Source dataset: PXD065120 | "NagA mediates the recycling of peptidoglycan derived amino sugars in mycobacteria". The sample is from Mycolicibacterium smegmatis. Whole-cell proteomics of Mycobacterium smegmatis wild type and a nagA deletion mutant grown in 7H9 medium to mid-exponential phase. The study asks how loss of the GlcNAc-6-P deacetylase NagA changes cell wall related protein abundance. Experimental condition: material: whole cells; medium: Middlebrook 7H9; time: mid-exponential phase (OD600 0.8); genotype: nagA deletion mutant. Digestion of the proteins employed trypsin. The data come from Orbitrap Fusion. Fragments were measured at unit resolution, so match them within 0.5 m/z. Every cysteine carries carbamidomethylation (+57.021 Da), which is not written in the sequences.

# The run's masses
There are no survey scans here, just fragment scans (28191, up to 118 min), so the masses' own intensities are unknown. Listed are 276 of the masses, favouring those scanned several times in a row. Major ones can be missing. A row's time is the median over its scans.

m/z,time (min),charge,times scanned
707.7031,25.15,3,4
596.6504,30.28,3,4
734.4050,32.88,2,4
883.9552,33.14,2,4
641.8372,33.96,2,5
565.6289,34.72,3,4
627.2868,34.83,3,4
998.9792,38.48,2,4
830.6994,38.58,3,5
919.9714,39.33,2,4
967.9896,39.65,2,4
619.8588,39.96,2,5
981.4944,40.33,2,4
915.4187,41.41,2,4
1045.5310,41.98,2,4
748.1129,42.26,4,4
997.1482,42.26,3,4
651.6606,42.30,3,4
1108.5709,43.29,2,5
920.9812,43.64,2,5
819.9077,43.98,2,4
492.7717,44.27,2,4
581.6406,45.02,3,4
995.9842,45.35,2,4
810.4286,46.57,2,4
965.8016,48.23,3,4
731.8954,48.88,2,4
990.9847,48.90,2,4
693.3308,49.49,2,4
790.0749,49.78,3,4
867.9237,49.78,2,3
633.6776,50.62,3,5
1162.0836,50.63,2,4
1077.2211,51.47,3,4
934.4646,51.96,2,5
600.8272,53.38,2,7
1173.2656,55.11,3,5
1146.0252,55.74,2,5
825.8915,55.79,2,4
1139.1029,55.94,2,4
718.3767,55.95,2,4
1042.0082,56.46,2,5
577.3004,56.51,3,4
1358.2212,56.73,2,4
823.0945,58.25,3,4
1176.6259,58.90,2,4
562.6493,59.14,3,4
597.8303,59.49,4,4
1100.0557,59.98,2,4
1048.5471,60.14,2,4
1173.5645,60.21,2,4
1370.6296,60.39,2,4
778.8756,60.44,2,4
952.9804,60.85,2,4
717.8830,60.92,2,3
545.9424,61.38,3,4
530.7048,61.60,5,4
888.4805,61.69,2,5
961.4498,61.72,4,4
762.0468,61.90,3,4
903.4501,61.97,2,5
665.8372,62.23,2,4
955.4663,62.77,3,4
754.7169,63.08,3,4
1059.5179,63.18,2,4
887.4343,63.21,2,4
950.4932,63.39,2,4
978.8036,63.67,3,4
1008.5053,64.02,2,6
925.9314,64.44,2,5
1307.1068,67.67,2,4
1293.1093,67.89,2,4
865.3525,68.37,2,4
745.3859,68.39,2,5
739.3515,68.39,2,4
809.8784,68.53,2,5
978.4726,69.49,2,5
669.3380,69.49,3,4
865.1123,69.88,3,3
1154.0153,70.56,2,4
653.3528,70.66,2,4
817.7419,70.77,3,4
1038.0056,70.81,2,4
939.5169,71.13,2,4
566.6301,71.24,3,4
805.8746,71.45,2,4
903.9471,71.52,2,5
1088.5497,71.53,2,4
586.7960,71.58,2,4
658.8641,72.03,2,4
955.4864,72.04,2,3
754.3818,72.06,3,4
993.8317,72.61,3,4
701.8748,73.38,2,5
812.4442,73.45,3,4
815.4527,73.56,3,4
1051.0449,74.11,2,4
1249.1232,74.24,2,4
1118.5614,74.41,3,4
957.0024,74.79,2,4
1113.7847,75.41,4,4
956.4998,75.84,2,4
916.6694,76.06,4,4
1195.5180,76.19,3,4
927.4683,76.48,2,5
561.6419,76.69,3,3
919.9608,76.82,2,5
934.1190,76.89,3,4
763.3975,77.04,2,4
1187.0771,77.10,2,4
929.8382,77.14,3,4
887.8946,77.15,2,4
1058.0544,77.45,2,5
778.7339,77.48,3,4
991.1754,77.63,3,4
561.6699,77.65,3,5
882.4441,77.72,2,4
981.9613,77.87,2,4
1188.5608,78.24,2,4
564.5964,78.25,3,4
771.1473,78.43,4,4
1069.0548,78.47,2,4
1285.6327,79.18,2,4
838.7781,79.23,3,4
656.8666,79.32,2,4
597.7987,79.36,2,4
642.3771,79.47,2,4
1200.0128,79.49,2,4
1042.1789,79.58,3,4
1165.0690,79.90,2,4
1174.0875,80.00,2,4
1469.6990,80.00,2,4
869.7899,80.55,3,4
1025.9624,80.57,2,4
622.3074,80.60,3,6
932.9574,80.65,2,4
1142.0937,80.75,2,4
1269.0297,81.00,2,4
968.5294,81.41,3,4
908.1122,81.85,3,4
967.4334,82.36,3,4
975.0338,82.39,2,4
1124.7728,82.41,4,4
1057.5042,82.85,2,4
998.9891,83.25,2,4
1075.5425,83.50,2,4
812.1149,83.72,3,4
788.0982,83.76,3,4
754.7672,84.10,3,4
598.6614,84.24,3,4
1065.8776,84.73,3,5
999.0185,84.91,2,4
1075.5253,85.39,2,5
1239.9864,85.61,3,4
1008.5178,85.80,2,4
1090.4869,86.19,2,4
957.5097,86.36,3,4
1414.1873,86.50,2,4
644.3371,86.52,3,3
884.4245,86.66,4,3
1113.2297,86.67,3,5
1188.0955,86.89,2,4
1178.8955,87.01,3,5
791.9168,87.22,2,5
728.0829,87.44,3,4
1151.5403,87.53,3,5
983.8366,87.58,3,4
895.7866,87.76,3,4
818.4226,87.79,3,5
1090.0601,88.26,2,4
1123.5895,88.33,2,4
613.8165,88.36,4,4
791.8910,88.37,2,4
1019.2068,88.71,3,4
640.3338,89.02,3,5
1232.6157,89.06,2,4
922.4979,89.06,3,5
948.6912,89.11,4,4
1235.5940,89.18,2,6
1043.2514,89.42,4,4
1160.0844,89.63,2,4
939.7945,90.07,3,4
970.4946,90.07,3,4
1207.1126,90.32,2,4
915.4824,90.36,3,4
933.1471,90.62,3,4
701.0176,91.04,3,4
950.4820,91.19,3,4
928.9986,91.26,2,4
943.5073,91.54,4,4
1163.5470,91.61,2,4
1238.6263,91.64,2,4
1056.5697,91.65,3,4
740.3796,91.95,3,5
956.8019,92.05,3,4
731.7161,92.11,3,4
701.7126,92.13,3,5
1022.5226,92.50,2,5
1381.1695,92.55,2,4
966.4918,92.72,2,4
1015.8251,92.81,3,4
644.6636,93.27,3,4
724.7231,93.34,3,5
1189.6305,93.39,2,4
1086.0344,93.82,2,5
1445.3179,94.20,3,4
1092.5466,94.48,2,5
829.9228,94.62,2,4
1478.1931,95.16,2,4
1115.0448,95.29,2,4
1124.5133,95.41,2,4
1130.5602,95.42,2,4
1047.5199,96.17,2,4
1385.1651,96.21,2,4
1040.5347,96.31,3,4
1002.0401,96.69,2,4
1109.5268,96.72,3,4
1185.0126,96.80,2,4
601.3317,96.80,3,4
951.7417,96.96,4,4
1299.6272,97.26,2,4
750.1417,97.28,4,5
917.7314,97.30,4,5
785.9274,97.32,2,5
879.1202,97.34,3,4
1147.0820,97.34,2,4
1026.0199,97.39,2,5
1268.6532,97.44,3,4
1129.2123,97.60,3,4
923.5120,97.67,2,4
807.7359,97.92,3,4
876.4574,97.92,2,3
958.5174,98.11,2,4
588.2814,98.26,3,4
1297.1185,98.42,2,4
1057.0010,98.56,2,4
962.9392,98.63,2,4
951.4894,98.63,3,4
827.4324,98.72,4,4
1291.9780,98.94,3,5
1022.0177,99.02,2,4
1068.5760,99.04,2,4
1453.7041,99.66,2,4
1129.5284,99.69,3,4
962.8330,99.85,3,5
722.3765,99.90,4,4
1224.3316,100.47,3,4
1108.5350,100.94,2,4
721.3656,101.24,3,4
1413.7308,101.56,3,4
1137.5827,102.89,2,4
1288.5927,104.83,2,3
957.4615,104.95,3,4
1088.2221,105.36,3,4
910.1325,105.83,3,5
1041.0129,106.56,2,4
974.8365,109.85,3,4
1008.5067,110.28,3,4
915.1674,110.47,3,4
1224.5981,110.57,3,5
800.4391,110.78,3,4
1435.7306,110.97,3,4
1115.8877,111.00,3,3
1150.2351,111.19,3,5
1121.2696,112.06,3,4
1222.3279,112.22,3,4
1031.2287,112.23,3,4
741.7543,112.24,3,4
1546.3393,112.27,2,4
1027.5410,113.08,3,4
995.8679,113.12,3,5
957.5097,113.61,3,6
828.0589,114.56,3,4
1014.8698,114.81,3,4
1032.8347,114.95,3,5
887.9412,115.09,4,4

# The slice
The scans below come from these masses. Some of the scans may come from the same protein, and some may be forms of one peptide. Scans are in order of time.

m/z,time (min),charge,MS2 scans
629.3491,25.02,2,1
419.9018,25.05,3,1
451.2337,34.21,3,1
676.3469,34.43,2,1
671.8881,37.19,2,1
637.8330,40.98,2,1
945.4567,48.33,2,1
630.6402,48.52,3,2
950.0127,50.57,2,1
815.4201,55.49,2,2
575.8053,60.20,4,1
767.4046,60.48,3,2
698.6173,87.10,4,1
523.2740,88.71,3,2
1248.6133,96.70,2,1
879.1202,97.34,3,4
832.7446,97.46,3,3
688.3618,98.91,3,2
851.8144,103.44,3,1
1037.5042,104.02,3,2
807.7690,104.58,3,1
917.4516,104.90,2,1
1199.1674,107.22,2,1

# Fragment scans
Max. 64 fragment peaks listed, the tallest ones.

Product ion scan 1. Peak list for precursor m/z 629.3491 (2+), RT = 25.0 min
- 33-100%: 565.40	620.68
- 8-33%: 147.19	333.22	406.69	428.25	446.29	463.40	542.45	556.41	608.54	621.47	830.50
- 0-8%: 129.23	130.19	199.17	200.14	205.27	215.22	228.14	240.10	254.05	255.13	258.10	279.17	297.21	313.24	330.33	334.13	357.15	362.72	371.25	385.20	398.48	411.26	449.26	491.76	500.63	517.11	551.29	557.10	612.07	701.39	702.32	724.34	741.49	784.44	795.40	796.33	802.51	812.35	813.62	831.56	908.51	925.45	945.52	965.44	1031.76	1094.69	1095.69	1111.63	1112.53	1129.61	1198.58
Annotation: y1 (147.19), y3 (333.22), y4 (446.29), y7 (701.39), y8 (830.50), y9 (945.52), y10++ (551.29), b2 (313.24), b3 (428.25), b6++ (371.25), b8++ (463.40), b10 (1111.63), b10++ (556.41), y10-H2O++ (542.45), b3-NH3 (411.26), b6-NH3 (724.34), b7-NH3 (795.40), b8-NH3 (908.51), b9-NH3 (965.44), b10-NH3 (1094.69), a7 (784.44), b7++ or y8-H2O++ (406.69), precursor-H2O++ (620.68), y7 isotope (702.32), b7-NH3 isotope (796.33), y8 isotope (831.56), b10-NH3 isotope (1095.69), b10 isotope (1112.53)
Top candidate: RRDELAALGEK - 99%
Protein: R3H domain-containing protein (MSMEG_6941, A0R7J6)

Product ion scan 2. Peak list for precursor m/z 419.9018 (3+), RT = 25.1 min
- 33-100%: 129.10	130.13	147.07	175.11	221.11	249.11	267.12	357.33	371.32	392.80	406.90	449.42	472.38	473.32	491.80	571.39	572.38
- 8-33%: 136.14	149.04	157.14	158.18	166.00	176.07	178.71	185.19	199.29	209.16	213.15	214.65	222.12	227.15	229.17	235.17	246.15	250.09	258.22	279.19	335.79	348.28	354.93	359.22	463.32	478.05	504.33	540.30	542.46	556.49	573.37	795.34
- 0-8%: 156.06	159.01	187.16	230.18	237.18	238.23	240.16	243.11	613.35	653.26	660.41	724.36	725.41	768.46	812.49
The same neutral mass as scan 1, at another charge and at about the same time. The peaks in common include scan 1's b6++, b8++, b10++ and y1.
Annotation: y1 (147.07), b2++ (157.14), b3++ (214.65), b4++ (279.19), b5++ (335.79), b6++ (371.32), b7++ (406.90), b8++ (463.32), b9++ (491.80), b10++ (556.49), y2-H2O (258.22), b4-NH3 (540.30), b5-NH3 (653.26), b6-NH3 (724.36), a1 or y1-H2O (129.10)
Top candidate: RRDELAALGEK - 99%
Protein: R3H domain-containing protein (MSMEG_6941, A0R7J6)

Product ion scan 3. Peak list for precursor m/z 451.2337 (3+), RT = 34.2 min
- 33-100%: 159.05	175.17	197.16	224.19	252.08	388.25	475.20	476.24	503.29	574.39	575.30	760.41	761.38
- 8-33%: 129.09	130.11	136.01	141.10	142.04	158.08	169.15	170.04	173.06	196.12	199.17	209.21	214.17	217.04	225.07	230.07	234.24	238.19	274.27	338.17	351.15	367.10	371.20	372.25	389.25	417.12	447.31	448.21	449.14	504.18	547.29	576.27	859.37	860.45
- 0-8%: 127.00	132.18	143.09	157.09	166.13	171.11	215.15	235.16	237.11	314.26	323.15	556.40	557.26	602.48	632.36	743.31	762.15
Annotation: y1 (175.17), y2 (274.27), y3++ (166.13), y4 (388.25), y5 (503.29), y5++ (252.08), y6 (574.39), y7 (760.41), y8 (859.37), y1-NH3 (158.08), y3-NH3 (314.26), b2-H2O (224.19), b4-H2O (338.17), b5-NH3 (476.24), a2 (214.17), y4-NH3 or y11+++ (371.20), W immonium (159.05), y4 isotope (389.25), y5 isotope (504.18), y7 isotope (761.38), y8 isotope (860.45)
Top candidate: QLGGHVWADGGVR - 99%
Protein: GMP reductase (guaB1, A0QYE8)

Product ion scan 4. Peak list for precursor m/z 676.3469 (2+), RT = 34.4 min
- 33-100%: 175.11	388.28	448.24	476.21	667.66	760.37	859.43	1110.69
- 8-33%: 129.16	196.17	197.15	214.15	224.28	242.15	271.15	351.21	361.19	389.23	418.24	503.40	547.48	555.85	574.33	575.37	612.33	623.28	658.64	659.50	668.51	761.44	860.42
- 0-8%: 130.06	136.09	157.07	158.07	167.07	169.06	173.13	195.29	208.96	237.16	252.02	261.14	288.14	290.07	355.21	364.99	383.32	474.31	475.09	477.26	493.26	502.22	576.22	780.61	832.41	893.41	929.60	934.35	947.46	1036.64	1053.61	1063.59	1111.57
The same neutral mass as scan 3, in a different charge state and at about the same time. The peaks in common include that scan's y1, y4, y5, y6, y7 and y8.
Annotation: y1 (175.11), y4 (388.28), y5 (503.40), y6 (574.33), y7 (760.37), y8 (859.43), y10 (1053.61), y11 (1110.69), y11++ (555.85), y12++ (612.33), b2 (242.15), b5 (493.26), y1-H2O (157.07), y1-NH3 (158.07), b2-H2O (224.28), b5-NH3 (476.21), b8-NH3 (832.41), b9-NH3 (947.46), a2 (214.15), a3 (271.15), precursor-H2O++ (667.66), y4 isotope (389.23), b5-NH3 isotope (477.26), y6 isotope (575.37), y8 isotope (860.42), y11 isotope (1111.57)
Top candidate: QLGGHVWADGGVR - 99%
Protein: GMP reductase (guaB1, A0QYE8)

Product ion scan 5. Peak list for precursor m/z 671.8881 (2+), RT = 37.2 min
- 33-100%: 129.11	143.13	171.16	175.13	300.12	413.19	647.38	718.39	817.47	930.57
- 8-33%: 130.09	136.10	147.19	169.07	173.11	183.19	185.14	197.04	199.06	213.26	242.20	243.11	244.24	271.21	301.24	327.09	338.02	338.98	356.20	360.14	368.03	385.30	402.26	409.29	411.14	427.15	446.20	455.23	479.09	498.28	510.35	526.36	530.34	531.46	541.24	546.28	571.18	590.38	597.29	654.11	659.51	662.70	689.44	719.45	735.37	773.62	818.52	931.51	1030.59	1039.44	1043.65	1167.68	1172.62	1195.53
Annotation: y1 (147.19), y5 (546.28), y6 (647.38), y7 (718.39), y8 (817.47), y8++ (409.29), y9 (930.57), y10 (1043.65), y11 (1172.62), b2 (171.16), b3 (300.12), b4 (413.19), b5 (526.36), y1-H2O (129.11), a2 (143.13), a4 (385.30), a5 (498.28), y3 or y7++ (360.14), y7 isotope (719.45), y8 isotope (818.52), y9 isotope (931.51)
Top candidate: AVELLVATGEGRK - 99%
Protein: tRNA-2-methylthio-N(6)-dimethylallyladenosine synthase (miaB, A0QVX5)

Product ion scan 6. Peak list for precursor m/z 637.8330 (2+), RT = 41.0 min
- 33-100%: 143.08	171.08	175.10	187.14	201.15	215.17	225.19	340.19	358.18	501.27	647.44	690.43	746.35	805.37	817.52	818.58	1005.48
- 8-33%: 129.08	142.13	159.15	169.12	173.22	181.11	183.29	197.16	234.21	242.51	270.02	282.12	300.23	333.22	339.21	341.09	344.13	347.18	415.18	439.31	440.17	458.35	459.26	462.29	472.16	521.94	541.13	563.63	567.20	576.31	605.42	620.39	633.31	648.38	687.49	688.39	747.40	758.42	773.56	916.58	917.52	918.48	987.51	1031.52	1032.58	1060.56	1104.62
Annotation: y2 (234.21), y3 (347.18), y4 (462.29), y5 (576.31), y6 (633.31), y7 (690.43), y8 (805.37), y9 (918.48), y10 (1005.48), y11 (1104.62), b2 (171.08), y1-H2O (129.08), y10-H2O (987.51), b4-H2O (339.21), a2 (143.08)
Top candidate: AVVSIDGGNDLSK - 99%
Protein: R3H domain-containing protein (MSMEG_6941, A0R7J6)

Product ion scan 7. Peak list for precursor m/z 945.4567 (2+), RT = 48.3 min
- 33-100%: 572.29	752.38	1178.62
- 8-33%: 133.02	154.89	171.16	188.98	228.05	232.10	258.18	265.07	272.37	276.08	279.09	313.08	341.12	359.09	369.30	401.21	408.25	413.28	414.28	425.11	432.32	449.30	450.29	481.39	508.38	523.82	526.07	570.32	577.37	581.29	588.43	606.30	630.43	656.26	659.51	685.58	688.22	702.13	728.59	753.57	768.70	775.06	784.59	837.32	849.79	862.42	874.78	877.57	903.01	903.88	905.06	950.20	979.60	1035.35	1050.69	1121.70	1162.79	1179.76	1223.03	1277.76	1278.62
Annotation: y2 (276.08), y3 (413.28), y6 (752.38), y8 (979.60), y9 (1050.69), y9++ (526.07), y10 (1121.70), y11 (1178.62), y12 (1277.76), y2-H2O (258.18), y4-H2O (508.38), b2-H2O (171.16), b4-H2O (432.32), y6 isotope (753.57), y11 isotope (1179.76), y12 isotope (1278.62)
Top candidate: STCTYVGAANLPELHEK - 99%
Protein: GMP reductase (guaB1, A0QYE8)

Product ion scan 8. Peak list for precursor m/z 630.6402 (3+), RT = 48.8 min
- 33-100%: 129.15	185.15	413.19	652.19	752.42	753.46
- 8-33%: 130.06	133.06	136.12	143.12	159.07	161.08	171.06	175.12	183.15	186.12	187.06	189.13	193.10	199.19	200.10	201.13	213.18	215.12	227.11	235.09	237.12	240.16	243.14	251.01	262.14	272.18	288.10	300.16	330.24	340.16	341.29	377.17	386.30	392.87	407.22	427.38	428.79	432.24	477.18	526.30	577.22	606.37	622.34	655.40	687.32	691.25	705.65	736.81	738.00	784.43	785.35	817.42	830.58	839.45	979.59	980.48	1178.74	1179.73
Same neutral mass as scan 7, at another charge and at about the same time. Shared peaks include that scan's y3, y6, y8 and y11.
Annotation: y3 (413.19), y4 (526.30), y5 (655.40), y6 (752.42), y8 (979.59), y11 (1178.74), b2 (189.13), b3++ (175.12), y1-H2O (129.15), b2-H2O (171.06), b4-H2O (432.24), a2 (161.08), Y immonium (136.12), y6 isotope (753.46), y11 isotope (1179.73)
Top candidate: STCTYVGAANLPELHEK - 90%
Protein: GMP reductase (guaB1, A0QYE8)

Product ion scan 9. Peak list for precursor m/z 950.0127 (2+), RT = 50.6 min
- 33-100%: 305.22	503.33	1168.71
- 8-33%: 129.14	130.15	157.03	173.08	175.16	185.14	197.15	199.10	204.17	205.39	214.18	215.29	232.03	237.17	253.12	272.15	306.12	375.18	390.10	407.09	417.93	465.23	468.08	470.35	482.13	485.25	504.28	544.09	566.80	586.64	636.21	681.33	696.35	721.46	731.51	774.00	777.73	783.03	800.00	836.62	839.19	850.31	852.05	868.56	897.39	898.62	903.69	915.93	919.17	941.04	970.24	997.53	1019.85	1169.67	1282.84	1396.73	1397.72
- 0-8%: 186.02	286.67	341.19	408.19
Annotation: y2 (204.17), y3 (305.22), y5 (503.33), y7 (731.51), b3 (341.19), b4 (470.35), b12 (1168.71), b14 (1396.73), y1-H2O (129.14), y1-NH3 (130.15), b2-NH3 (253.12), b7-H2O (681.33), precursor-H2O++ (941.04), y5 isotope (504.28), b12 isotope (1169.67), b14 isotope (1397.72)
Top candidate: LRAEGATVVVGDIDPTTGK - 90%
Protein: Short chain dehydrogenase (MSMEG_2598, A0QVJ7)

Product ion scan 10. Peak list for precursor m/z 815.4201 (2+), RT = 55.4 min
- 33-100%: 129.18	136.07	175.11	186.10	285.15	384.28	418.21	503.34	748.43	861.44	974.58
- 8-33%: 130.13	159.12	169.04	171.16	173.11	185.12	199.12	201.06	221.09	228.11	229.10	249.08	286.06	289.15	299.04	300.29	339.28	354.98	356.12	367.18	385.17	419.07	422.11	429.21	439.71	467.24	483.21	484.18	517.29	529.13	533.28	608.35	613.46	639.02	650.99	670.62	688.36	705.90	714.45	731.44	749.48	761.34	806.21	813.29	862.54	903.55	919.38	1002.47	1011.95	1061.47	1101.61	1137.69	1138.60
Against scan 9, this peptide measures about 269.19 Da lighter. The peaks in common include scan 9's y5 and y7. Shifted by that mass: that scan's b4 to 201.06 (b2 here).
Annotation: y5 (503.34), y7 (731.44), y9 (903.55), y10 (1002.47), y11 (1101.61), b2 (201.06), b6 (529.13), y1-H2O (129.18), y2-H2O (186.10), y7-NH3 (714.45), a2 (173.11)
Top candidate: AEGATVVVGDIDPTTGK - 90%
Protein: Short chain dehydrogenase (MSMEG_2598, A0QVJ7)

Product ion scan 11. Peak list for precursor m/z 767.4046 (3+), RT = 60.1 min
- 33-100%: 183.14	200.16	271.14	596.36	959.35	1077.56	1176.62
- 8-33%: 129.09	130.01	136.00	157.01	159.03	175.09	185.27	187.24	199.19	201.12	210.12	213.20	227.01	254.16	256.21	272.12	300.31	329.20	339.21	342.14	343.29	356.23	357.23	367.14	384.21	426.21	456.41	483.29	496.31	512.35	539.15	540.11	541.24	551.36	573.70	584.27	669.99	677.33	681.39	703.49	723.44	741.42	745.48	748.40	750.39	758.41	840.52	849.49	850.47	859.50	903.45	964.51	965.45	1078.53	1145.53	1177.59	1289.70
Annotation: y4 (483.29), y6 (677.33), y6++ (339.21), y7 (748.40), y8 (849.49), y9 (964.51), y10 (1077.56), y11 (1176.62), y12 (1289.70), y19++ (959.35), b2 (200.16), b3 (271.14), b4 (384.21), b6 (584.27), y1-H2O (129.09), y3-NH3 (329.20), b2-NH3 (183.14), b3-NH3 (254.16), a4 (356.23), y9 isotope (965.45), y10 isotope (1078.53), y11 isotope (1177.59)
Top candidate: AQALAEAGADLLVIDTAHGHQAK - 99%
Protein: GMP reductase (guaB1, A0QYE8)

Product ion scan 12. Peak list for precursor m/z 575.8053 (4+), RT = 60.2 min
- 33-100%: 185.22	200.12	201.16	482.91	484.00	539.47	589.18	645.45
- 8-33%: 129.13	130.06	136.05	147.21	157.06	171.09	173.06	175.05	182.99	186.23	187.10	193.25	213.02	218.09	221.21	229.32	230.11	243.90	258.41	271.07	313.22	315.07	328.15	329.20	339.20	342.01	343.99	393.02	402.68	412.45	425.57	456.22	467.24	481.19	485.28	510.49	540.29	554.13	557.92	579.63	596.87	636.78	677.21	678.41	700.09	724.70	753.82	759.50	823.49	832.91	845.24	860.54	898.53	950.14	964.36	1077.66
The same neutral mass as scan 11, in a different charge state and at about the same time. The peaks in common include scan 11's b2, b3, y6, y6++ and y9.
Annotation: y1 (147.21), y2 (218.09), y6 (677.21), y6++ (339.20), y8++ (425.57), y9 (964.36), y10++ (539.47), y11++ (589.18), y11+++ (393.02), y12++ (645.45), y14++ (759.50), y16++ (823.49), b2 (200.12), b3 (271.07), b10 (898.53), y1-H2O (129.13), y1-NH3 (130.06), y3-NH3 (329.20), b2-NH3 (182.99), y3-H2O or b7++ (328.15), y9++ or y4 (482.91), y10 or b22++ (1077.66)
Top candidate: AQALAEAGADLLVIDTAHGHQAK - 99%
Protein: GMP reductase (guaB1, A0QYE8)

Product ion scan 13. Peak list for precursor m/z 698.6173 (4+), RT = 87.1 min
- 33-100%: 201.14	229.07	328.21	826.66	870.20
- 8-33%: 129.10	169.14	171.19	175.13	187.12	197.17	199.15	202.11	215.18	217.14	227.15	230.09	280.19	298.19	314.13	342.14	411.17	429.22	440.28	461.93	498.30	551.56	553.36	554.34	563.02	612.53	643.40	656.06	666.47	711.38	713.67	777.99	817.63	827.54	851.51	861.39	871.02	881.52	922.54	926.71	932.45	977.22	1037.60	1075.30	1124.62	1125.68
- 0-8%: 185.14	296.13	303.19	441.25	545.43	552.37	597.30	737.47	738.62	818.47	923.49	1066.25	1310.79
Annotation: y1 (175.13), y2 (303.19), y3 (440.28), y4 (553.36), y5 (666.47), y6 (737.47), y7 (851.51), y8 (922.54), y8++ (461.93), y9 (1037.60), y10 (1124.62), y10++ (563.02), y11++ (612.53), y12 (1310.79), y12++ (656.06), y13++ (713.67), y14++ (777.99), y15++ (826.66), y15+++ (551.56), y16++ (870.20), y18++ (977.22), y20++ (1075.30), b2 (229.07), b3 (328.21), b6 (643.40), y20-H2O++ (1066.25), a2 (201.14), y17++ or b18-H2O++ (926.71), y3 isotope (441.25), y4 isotope (554.34), y8 isotope (923.49)
Top candidate: DLVVDTPVTLSPEDSVSDANALLHKR - 99%
Protein: GMP reductase (guaB1, A0QYE8)

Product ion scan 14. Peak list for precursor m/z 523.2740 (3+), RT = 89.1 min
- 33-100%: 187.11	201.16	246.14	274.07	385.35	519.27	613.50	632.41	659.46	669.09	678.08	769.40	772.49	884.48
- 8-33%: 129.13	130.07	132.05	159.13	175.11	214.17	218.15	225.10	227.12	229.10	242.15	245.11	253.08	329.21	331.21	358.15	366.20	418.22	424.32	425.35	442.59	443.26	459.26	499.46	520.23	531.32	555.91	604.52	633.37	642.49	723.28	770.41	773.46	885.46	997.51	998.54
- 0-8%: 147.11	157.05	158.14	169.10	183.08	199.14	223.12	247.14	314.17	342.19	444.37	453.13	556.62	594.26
Annotation: y1 (175.11), y2 (274.07), y3 (331.21), y4 (418.22), y5 (519.27), y6 (632.41), y7 (769.40), y7++ (385.35), y8 (884.48), y8++ (442.59), y9 (997.51), y9++ (499.46), y10++ (555.91), y11++ (613.50), y12++ (678.08), b3 (214.17), y1-H2O (157.05), y1-NH3 (158.14), y3-NH3 (314.17), y5 isotope (520.23), y6 isotope (633.37), y7 isotope (770.41), y8 isotope (885.46), y9 isotope (998.54)
Top candidate: GGVEDLLDHITSGVR - 99%
Protein: GMP reductase (guaB1, A0QYE8)

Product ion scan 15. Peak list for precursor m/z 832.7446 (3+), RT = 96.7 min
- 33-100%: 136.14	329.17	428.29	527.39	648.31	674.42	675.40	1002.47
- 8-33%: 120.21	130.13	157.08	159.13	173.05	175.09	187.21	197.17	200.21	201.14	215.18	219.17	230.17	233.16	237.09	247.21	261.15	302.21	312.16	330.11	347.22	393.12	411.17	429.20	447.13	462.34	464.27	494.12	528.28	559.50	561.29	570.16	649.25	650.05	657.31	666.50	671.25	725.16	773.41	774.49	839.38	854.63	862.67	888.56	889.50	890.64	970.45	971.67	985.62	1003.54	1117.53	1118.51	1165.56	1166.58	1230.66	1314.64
Annotation: y1 (175.09), y3 (329.17), y4 (428.29), y5 (527.39), y6 (674.42), y7 (773.41), y8 (888.56), y10 (1165.56), b2 (261.15), b5 (570.16), b6 (671.25), b8 (839.38), b10 (1117.53), b10++ (559.50), b11 (1230.66), b12++ (666.50), b15++ (862.67), b17++ (985.62), y1-H2O (157.08), y3-NH3 (312.16), a2 (233.16), b12-H2O++ or y6-NH3 (657.31), b9 or y9 (1002.47), Y immonium (136.14), y4 isotope (429.20), y5 isotope (528.28), y6 isotope (675.40), y7 isotope (774.49), y10 isotope (1166.58)
Top candidate: FLDGHTPAYDLTYNDVFVVPGR - 99%
Protein: GMP reductase (guaB1, A0QYE8)

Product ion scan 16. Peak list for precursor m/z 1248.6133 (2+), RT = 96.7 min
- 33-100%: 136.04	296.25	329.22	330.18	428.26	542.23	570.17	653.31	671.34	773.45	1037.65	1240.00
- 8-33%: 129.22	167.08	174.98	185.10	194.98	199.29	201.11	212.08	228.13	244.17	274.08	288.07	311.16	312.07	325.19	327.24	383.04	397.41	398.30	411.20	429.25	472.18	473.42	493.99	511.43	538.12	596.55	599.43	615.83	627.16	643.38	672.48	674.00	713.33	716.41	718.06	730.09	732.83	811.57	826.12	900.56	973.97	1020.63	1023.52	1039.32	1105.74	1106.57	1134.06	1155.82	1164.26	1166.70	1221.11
Same neutral mass as scan 15, at another charge and at about the same time. Shared peaks include scan 15's b5, b6, y1, y3, y4 and y7.
Annotation: y1 (174.98), y3 (329.22), y4 (428.26), y7 (773.45), b5 (570.17), b6 (671.34), y3-H2O (311.16), y4-NH3 (411.20), b6-H2O (653.31), a5 (542.23), a6 (643.38), precursor-H2O++ (1240.00), Y immonium (136.04), y4 isotope (429.25), b6 isotope (672.48)
Top candidate: FLDGHTPAYDLTYNDVFVVPGR - 90%
Protein: GMP reductase (guaB1, A0QYE8)

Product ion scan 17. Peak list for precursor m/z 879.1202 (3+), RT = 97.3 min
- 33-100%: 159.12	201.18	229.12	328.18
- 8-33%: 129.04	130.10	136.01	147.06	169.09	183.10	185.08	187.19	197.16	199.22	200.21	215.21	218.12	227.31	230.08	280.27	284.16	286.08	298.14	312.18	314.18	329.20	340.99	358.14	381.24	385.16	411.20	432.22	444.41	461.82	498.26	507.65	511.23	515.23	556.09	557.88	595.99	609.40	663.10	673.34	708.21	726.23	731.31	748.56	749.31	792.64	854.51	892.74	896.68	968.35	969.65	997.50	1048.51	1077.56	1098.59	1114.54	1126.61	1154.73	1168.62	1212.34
Against scan 13, this peptide measures about 156.10 Da lighter. Shared peaks include scan 13's b2 and b3. Moved by the same mass, divided by the ion's charge: that scan's y2 to 147.06 (y1 here), y3 to 284.16 (y2 here), y10 to 968.35 (y9 here), y15++ to 748.56 (y14++ here), y20++ to 997.50 (y19++ here).
Annotation: y1 (147.06), y2 (284.16), y3++ (199.22), y9 (968.35), y14++ (748.56), y19++ (997.50), b2 (229.12), b3 (328.18), y1-H2O (129.04), y1-NH3 (130.10), a2 (201.18), y11 or y22++ (1154.73)
Top candidate: DLVVDTPVTLSPEDSVSDANALLHK - 90%
Protein: GMP reductase (guaB1, A0QYE8)

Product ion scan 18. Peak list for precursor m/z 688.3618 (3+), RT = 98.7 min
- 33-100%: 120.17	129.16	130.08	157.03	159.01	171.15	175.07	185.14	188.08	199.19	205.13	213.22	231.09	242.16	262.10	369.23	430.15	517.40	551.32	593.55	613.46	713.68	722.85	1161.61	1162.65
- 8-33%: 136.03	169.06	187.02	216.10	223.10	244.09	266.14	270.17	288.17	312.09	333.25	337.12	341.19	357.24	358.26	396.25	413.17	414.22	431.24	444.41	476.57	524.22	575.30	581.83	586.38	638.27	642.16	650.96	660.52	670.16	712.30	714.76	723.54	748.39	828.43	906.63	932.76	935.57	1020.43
Annotation: y1 (205.13), y2 (262.10), y3 (333.25), y4 (430.15), y19++ (932.76), b2 (199.19), b3 (312.09), b4 (369.23), b15++ (712.30), y1-H2O (187.02), y2-H2O (244.09), a2 (171.15), F immonium (120.17), W immonium (159.01)
Top candidate: VVLGVQSAAGFAEGHPLPAGW - 90%
Protein: GMP reductase (guaB1, A0QYE8)

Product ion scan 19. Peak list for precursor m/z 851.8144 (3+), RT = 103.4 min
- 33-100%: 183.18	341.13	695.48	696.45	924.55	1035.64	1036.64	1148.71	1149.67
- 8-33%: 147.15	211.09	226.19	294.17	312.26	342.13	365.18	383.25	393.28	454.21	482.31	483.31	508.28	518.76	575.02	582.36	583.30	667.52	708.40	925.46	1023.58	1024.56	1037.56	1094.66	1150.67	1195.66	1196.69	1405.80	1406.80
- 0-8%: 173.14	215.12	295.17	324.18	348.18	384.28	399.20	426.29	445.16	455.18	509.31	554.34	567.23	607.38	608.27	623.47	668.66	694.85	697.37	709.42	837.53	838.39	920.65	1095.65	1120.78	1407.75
Annotation: y1 (147.15), y3 (393.28), y4 (508.28), y5 (607.38), y6 (708.40), y7 (837.53), y8 (924.55), y9 (1023.58), y10 (1094.66), y11 (1195.66), y13 (1405.80), b4 (384.28), b5 (483.31), b6 (582.36), b7 (695.48), b7++ (348.18), b9 (920.65), b10 (1035.64), b10++ (518.76), b11 (1148.71), b11++ (575.02), b12++ (623.47), a6 (554.34), a7 (667.52), a11 (1120.78), y4 isotope (509.31), b6 isotope (583.30), b7 isotope (696.45), y7 isotope (838.39), y8 isotope (925.46), y9 isotope (1024.56), b10 isotope (1036.64), y10 isotope (1095.65), b11 isotope (1149.67), y11 isotope (1196.69), y13 isotope (1406.80)
Top candidate: RGGIVVLPQDLPITAVSETVDFVK - 99%
Protein: GMP reductase (guaB1, A0QYE8)

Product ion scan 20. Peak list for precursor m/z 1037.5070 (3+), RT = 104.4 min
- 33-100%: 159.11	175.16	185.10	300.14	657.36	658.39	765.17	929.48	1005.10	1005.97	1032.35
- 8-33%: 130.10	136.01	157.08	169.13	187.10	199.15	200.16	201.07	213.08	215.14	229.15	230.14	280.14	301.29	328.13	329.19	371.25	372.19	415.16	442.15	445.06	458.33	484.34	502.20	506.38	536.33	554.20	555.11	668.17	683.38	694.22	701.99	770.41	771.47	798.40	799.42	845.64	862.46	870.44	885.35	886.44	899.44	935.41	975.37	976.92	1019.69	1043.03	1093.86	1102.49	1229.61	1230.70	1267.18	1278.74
Annotation: y1 (175.16), y5 (657.36), y5++ (329.19), y6 (770.41), y10 (1229.61), y17++ (1005.10), b2 (215.14), b3 (328.13), b11 (1102.49), b19++ (1005.97), y1-H2O (157.08), b13-H2O (1278.74), b24-H2O++ (1267.18), a2 (187.10), a3 (300.14), a4 (371.25), W immonium (159.11), y5 isotope (658.39), y10 isotope (1230.70)
Top candidate: VDIAFNNAGISPPEDDLIENTDLPAWQR - 90%
Protein: Short chain dehydrogenase (MSMEG_2598, A0QVJ7)

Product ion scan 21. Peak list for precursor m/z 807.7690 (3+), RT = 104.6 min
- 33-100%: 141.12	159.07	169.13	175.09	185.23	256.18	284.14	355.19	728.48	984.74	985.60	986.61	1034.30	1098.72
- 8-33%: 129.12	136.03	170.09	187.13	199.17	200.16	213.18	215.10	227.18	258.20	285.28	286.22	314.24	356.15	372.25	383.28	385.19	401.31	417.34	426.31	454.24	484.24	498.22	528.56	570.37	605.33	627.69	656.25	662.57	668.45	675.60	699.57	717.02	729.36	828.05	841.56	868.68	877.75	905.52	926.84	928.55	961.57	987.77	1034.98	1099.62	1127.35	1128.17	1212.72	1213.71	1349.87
Annotation: y1 (175.09), y3 (417.34), y6 (728.48), y7 (841.56), y8 (928.55), y9 (985.60), y10 (1098.72), y11 (1212.72), y12 (1349.87), y12++ (675.60), y15++ (828.05), y16++ (877.75), y18++ (984.74), y19++ (1034.30), y20++ (1127.35), b2 (169.13), b3 (355.19), b4 (454.24), b6 (668.45), b11++ (605.33), b12++ (662.57), y2-H2O (286.22), y13-H2O++ (717.02), y16-H2O++ (868.68), a2 (141.12), a4 (426.31), W immonium (159.07), y6 isotope (729.36), y9 isotope (986.61), y10 isotope (1099.62)
Top candidate: APWVDVVFGTHNIGSLPTLLER - 99%
Protein: tRNA-2-methylthio-N(6)-dimethylallyladenosine synthase (miaB, A0QVX5)

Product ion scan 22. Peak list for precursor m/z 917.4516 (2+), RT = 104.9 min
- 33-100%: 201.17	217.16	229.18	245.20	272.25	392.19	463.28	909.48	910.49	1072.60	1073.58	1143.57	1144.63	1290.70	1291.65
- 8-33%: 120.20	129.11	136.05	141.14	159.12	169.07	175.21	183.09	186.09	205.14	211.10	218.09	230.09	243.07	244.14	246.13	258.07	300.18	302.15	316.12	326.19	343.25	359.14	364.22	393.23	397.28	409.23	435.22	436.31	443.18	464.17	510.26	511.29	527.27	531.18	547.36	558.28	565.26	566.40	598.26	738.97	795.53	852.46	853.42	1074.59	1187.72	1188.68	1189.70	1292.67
Annotation: y1 (175.21), y3 (343.25), y5 (547.36), y7 (795.53), y8 (852.46), y9 (909.48), y10 (1072.60), y11 (1143.57), y12 (1290.70), b2 (229.18), b3 (300.18), b4 (397.28), b2-H2O (211.10), a2 (201.17), y2 or a3 (272.25), F immonium (120.20), Y immonium (136.05), y9 isotope (910.49), y10 isotope (1073.58), y11 isotope (1144.63)
Top candidate: EVAPFFAYGGFTGFAPR - 99%
Protein: Tripeptidyl-peptidase B Serine peptidase MEROPS family S33 (MSMEI_4194, I7GBS9)

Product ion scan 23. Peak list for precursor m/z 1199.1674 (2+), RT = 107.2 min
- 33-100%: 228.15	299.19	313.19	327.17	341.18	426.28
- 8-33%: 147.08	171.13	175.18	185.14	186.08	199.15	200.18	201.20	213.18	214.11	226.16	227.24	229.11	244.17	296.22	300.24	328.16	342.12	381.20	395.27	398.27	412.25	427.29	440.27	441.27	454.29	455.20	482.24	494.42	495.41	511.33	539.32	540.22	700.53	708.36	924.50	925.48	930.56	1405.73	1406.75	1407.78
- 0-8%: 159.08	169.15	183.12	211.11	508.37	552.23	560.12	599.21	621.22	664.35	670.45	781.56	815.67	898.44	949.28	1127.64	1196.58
Relative to scan 19, this peptide measures about 156.10 Da lighter. Shared peaks include scan 19's y1, y4, y6, y8 and y13. Shifted by that mass: scan 19's b4 to 228.15 (b3 here), b5 to 327.17 (b4 here), b6 to 426.28 (b5 here), b7 to 539.32 (b6 here).
Annotation: y1 (147.08), y4 (508.37), y6 (708.36), y8 (924.50), y13 (1405.73), b3 (228.15), b4 (327.17), b5 (426.28), b6 (539.32), b3-NH3 (211.11), a3 (200.18), a4 (299.19), a5 (398.27), a6 (511.33), b5 isotope (427.29), y8 isotope (925.48)
Top candidate: GGIVVLPQDLPITAVSETVDFVK - 90%
Protein: GMP reductase (guaB1, A0QYE8)

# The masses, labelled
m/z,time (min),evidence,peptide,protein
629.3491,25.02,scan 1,RRDELAALGEK,R3H domain-containing protein (A0R7J6)
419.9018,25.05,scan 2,RRDELAALGEK,R3H domain-containing protein (A0R7J6)
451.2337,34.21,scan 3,QLGGHVWADGGVR,guaB1
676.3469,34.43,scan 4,QLGGHVWADGGVR,guaB1
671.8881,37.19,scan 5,AVELLVATGEGRK,miaB
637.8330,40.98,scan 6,AVVSIDGGNDLSK,R3H domain-containing protein (A0R7J6)
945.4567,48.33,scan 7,STCTYVGAANLPELHEK,guaB1
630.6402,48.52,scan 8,STCTYVGAANLPELHEK,guaB1
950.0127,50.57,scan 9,LRAEGATVVVGDIDPTTGK,Short chain dehydrogenase (A0QVJ7)
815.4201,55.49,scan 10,AEGATVVVGDIDPTTGK,Short chain dehydrogenase (A0QVJ7)
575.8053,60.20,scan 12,AQALAEAGADLLVIDTAHGHQAK,guaB1
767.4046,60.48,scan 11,AQALAEAGADLLVIDTAHGHQAK,guaB1
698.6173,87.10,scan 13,DLVVDTPVTLSPEDSVSDANALLHKR,guaB1
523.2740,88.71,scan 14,GGVEDLLDHITSGVR,guaB1
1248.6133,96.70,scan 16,FLDGHTPAYDLTYNDVFVVPGR,guaB1
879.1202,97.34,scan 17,DLVVDTPVTLSPEDSVSDANALLHK,guaB1
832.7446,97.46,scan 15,FLDGHTPAYDLTYNDVFVVPGR,guaB1
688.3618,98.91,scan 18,VVLGVQSAAGFAEGHPLPAGW,guaB1
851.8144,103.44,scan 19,RGGIVVLPQDLPITAVSETVDFVK,guaB1
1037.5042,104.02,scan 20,VDIAFNNAGISPPEDDLIENTDLPAWQR,Short chain dehydrogenase (A0QVJ7)
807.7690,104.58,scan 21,APWVDVVFGTHNIGSLPTLLER,miaB
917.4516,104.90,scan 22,EVAPFFAYGGFTGFAPR,Tripeptidyl-peptidase B Serine peptidase MEROPS family S33 (I7GBS9)
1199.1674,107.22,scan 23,GGIVVLPQDLPITAVSETVDFVK,guaB1

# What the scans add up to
- Scans 1, 2 and 6: 2 peptides of R3H domain-containing protein (MSMEG_6941, A0R7J6). These scans cover residues 67-79 and 120-130 of its 183 residues.
- Scans 3, 4, 7, 8, 11, 12, 13, 14, 15, 16, 17, 18, 19 and 23: 10 peptides of GMP reductase (guaB1, A0QYE8). These scans cover residues 3-24, 67-90, 93-118, 231-253, 327-339 and 426-478 of its 478 residues.
- Scans 5 and 21: 2 peptides of tRNA-2-methylthio-N(6)-dimethylallyladenosine synthase (miaB, A0QVX5). These scans cover residues 115-136 and 407-419 of its 512 residues.
- Scans 9, 10 and 20: 3 peptides of Short chain dehydrogenase (MSMEG_2598, A0QVJ7). These scans cover residues 29-47 and 82-109 of its 257 residues.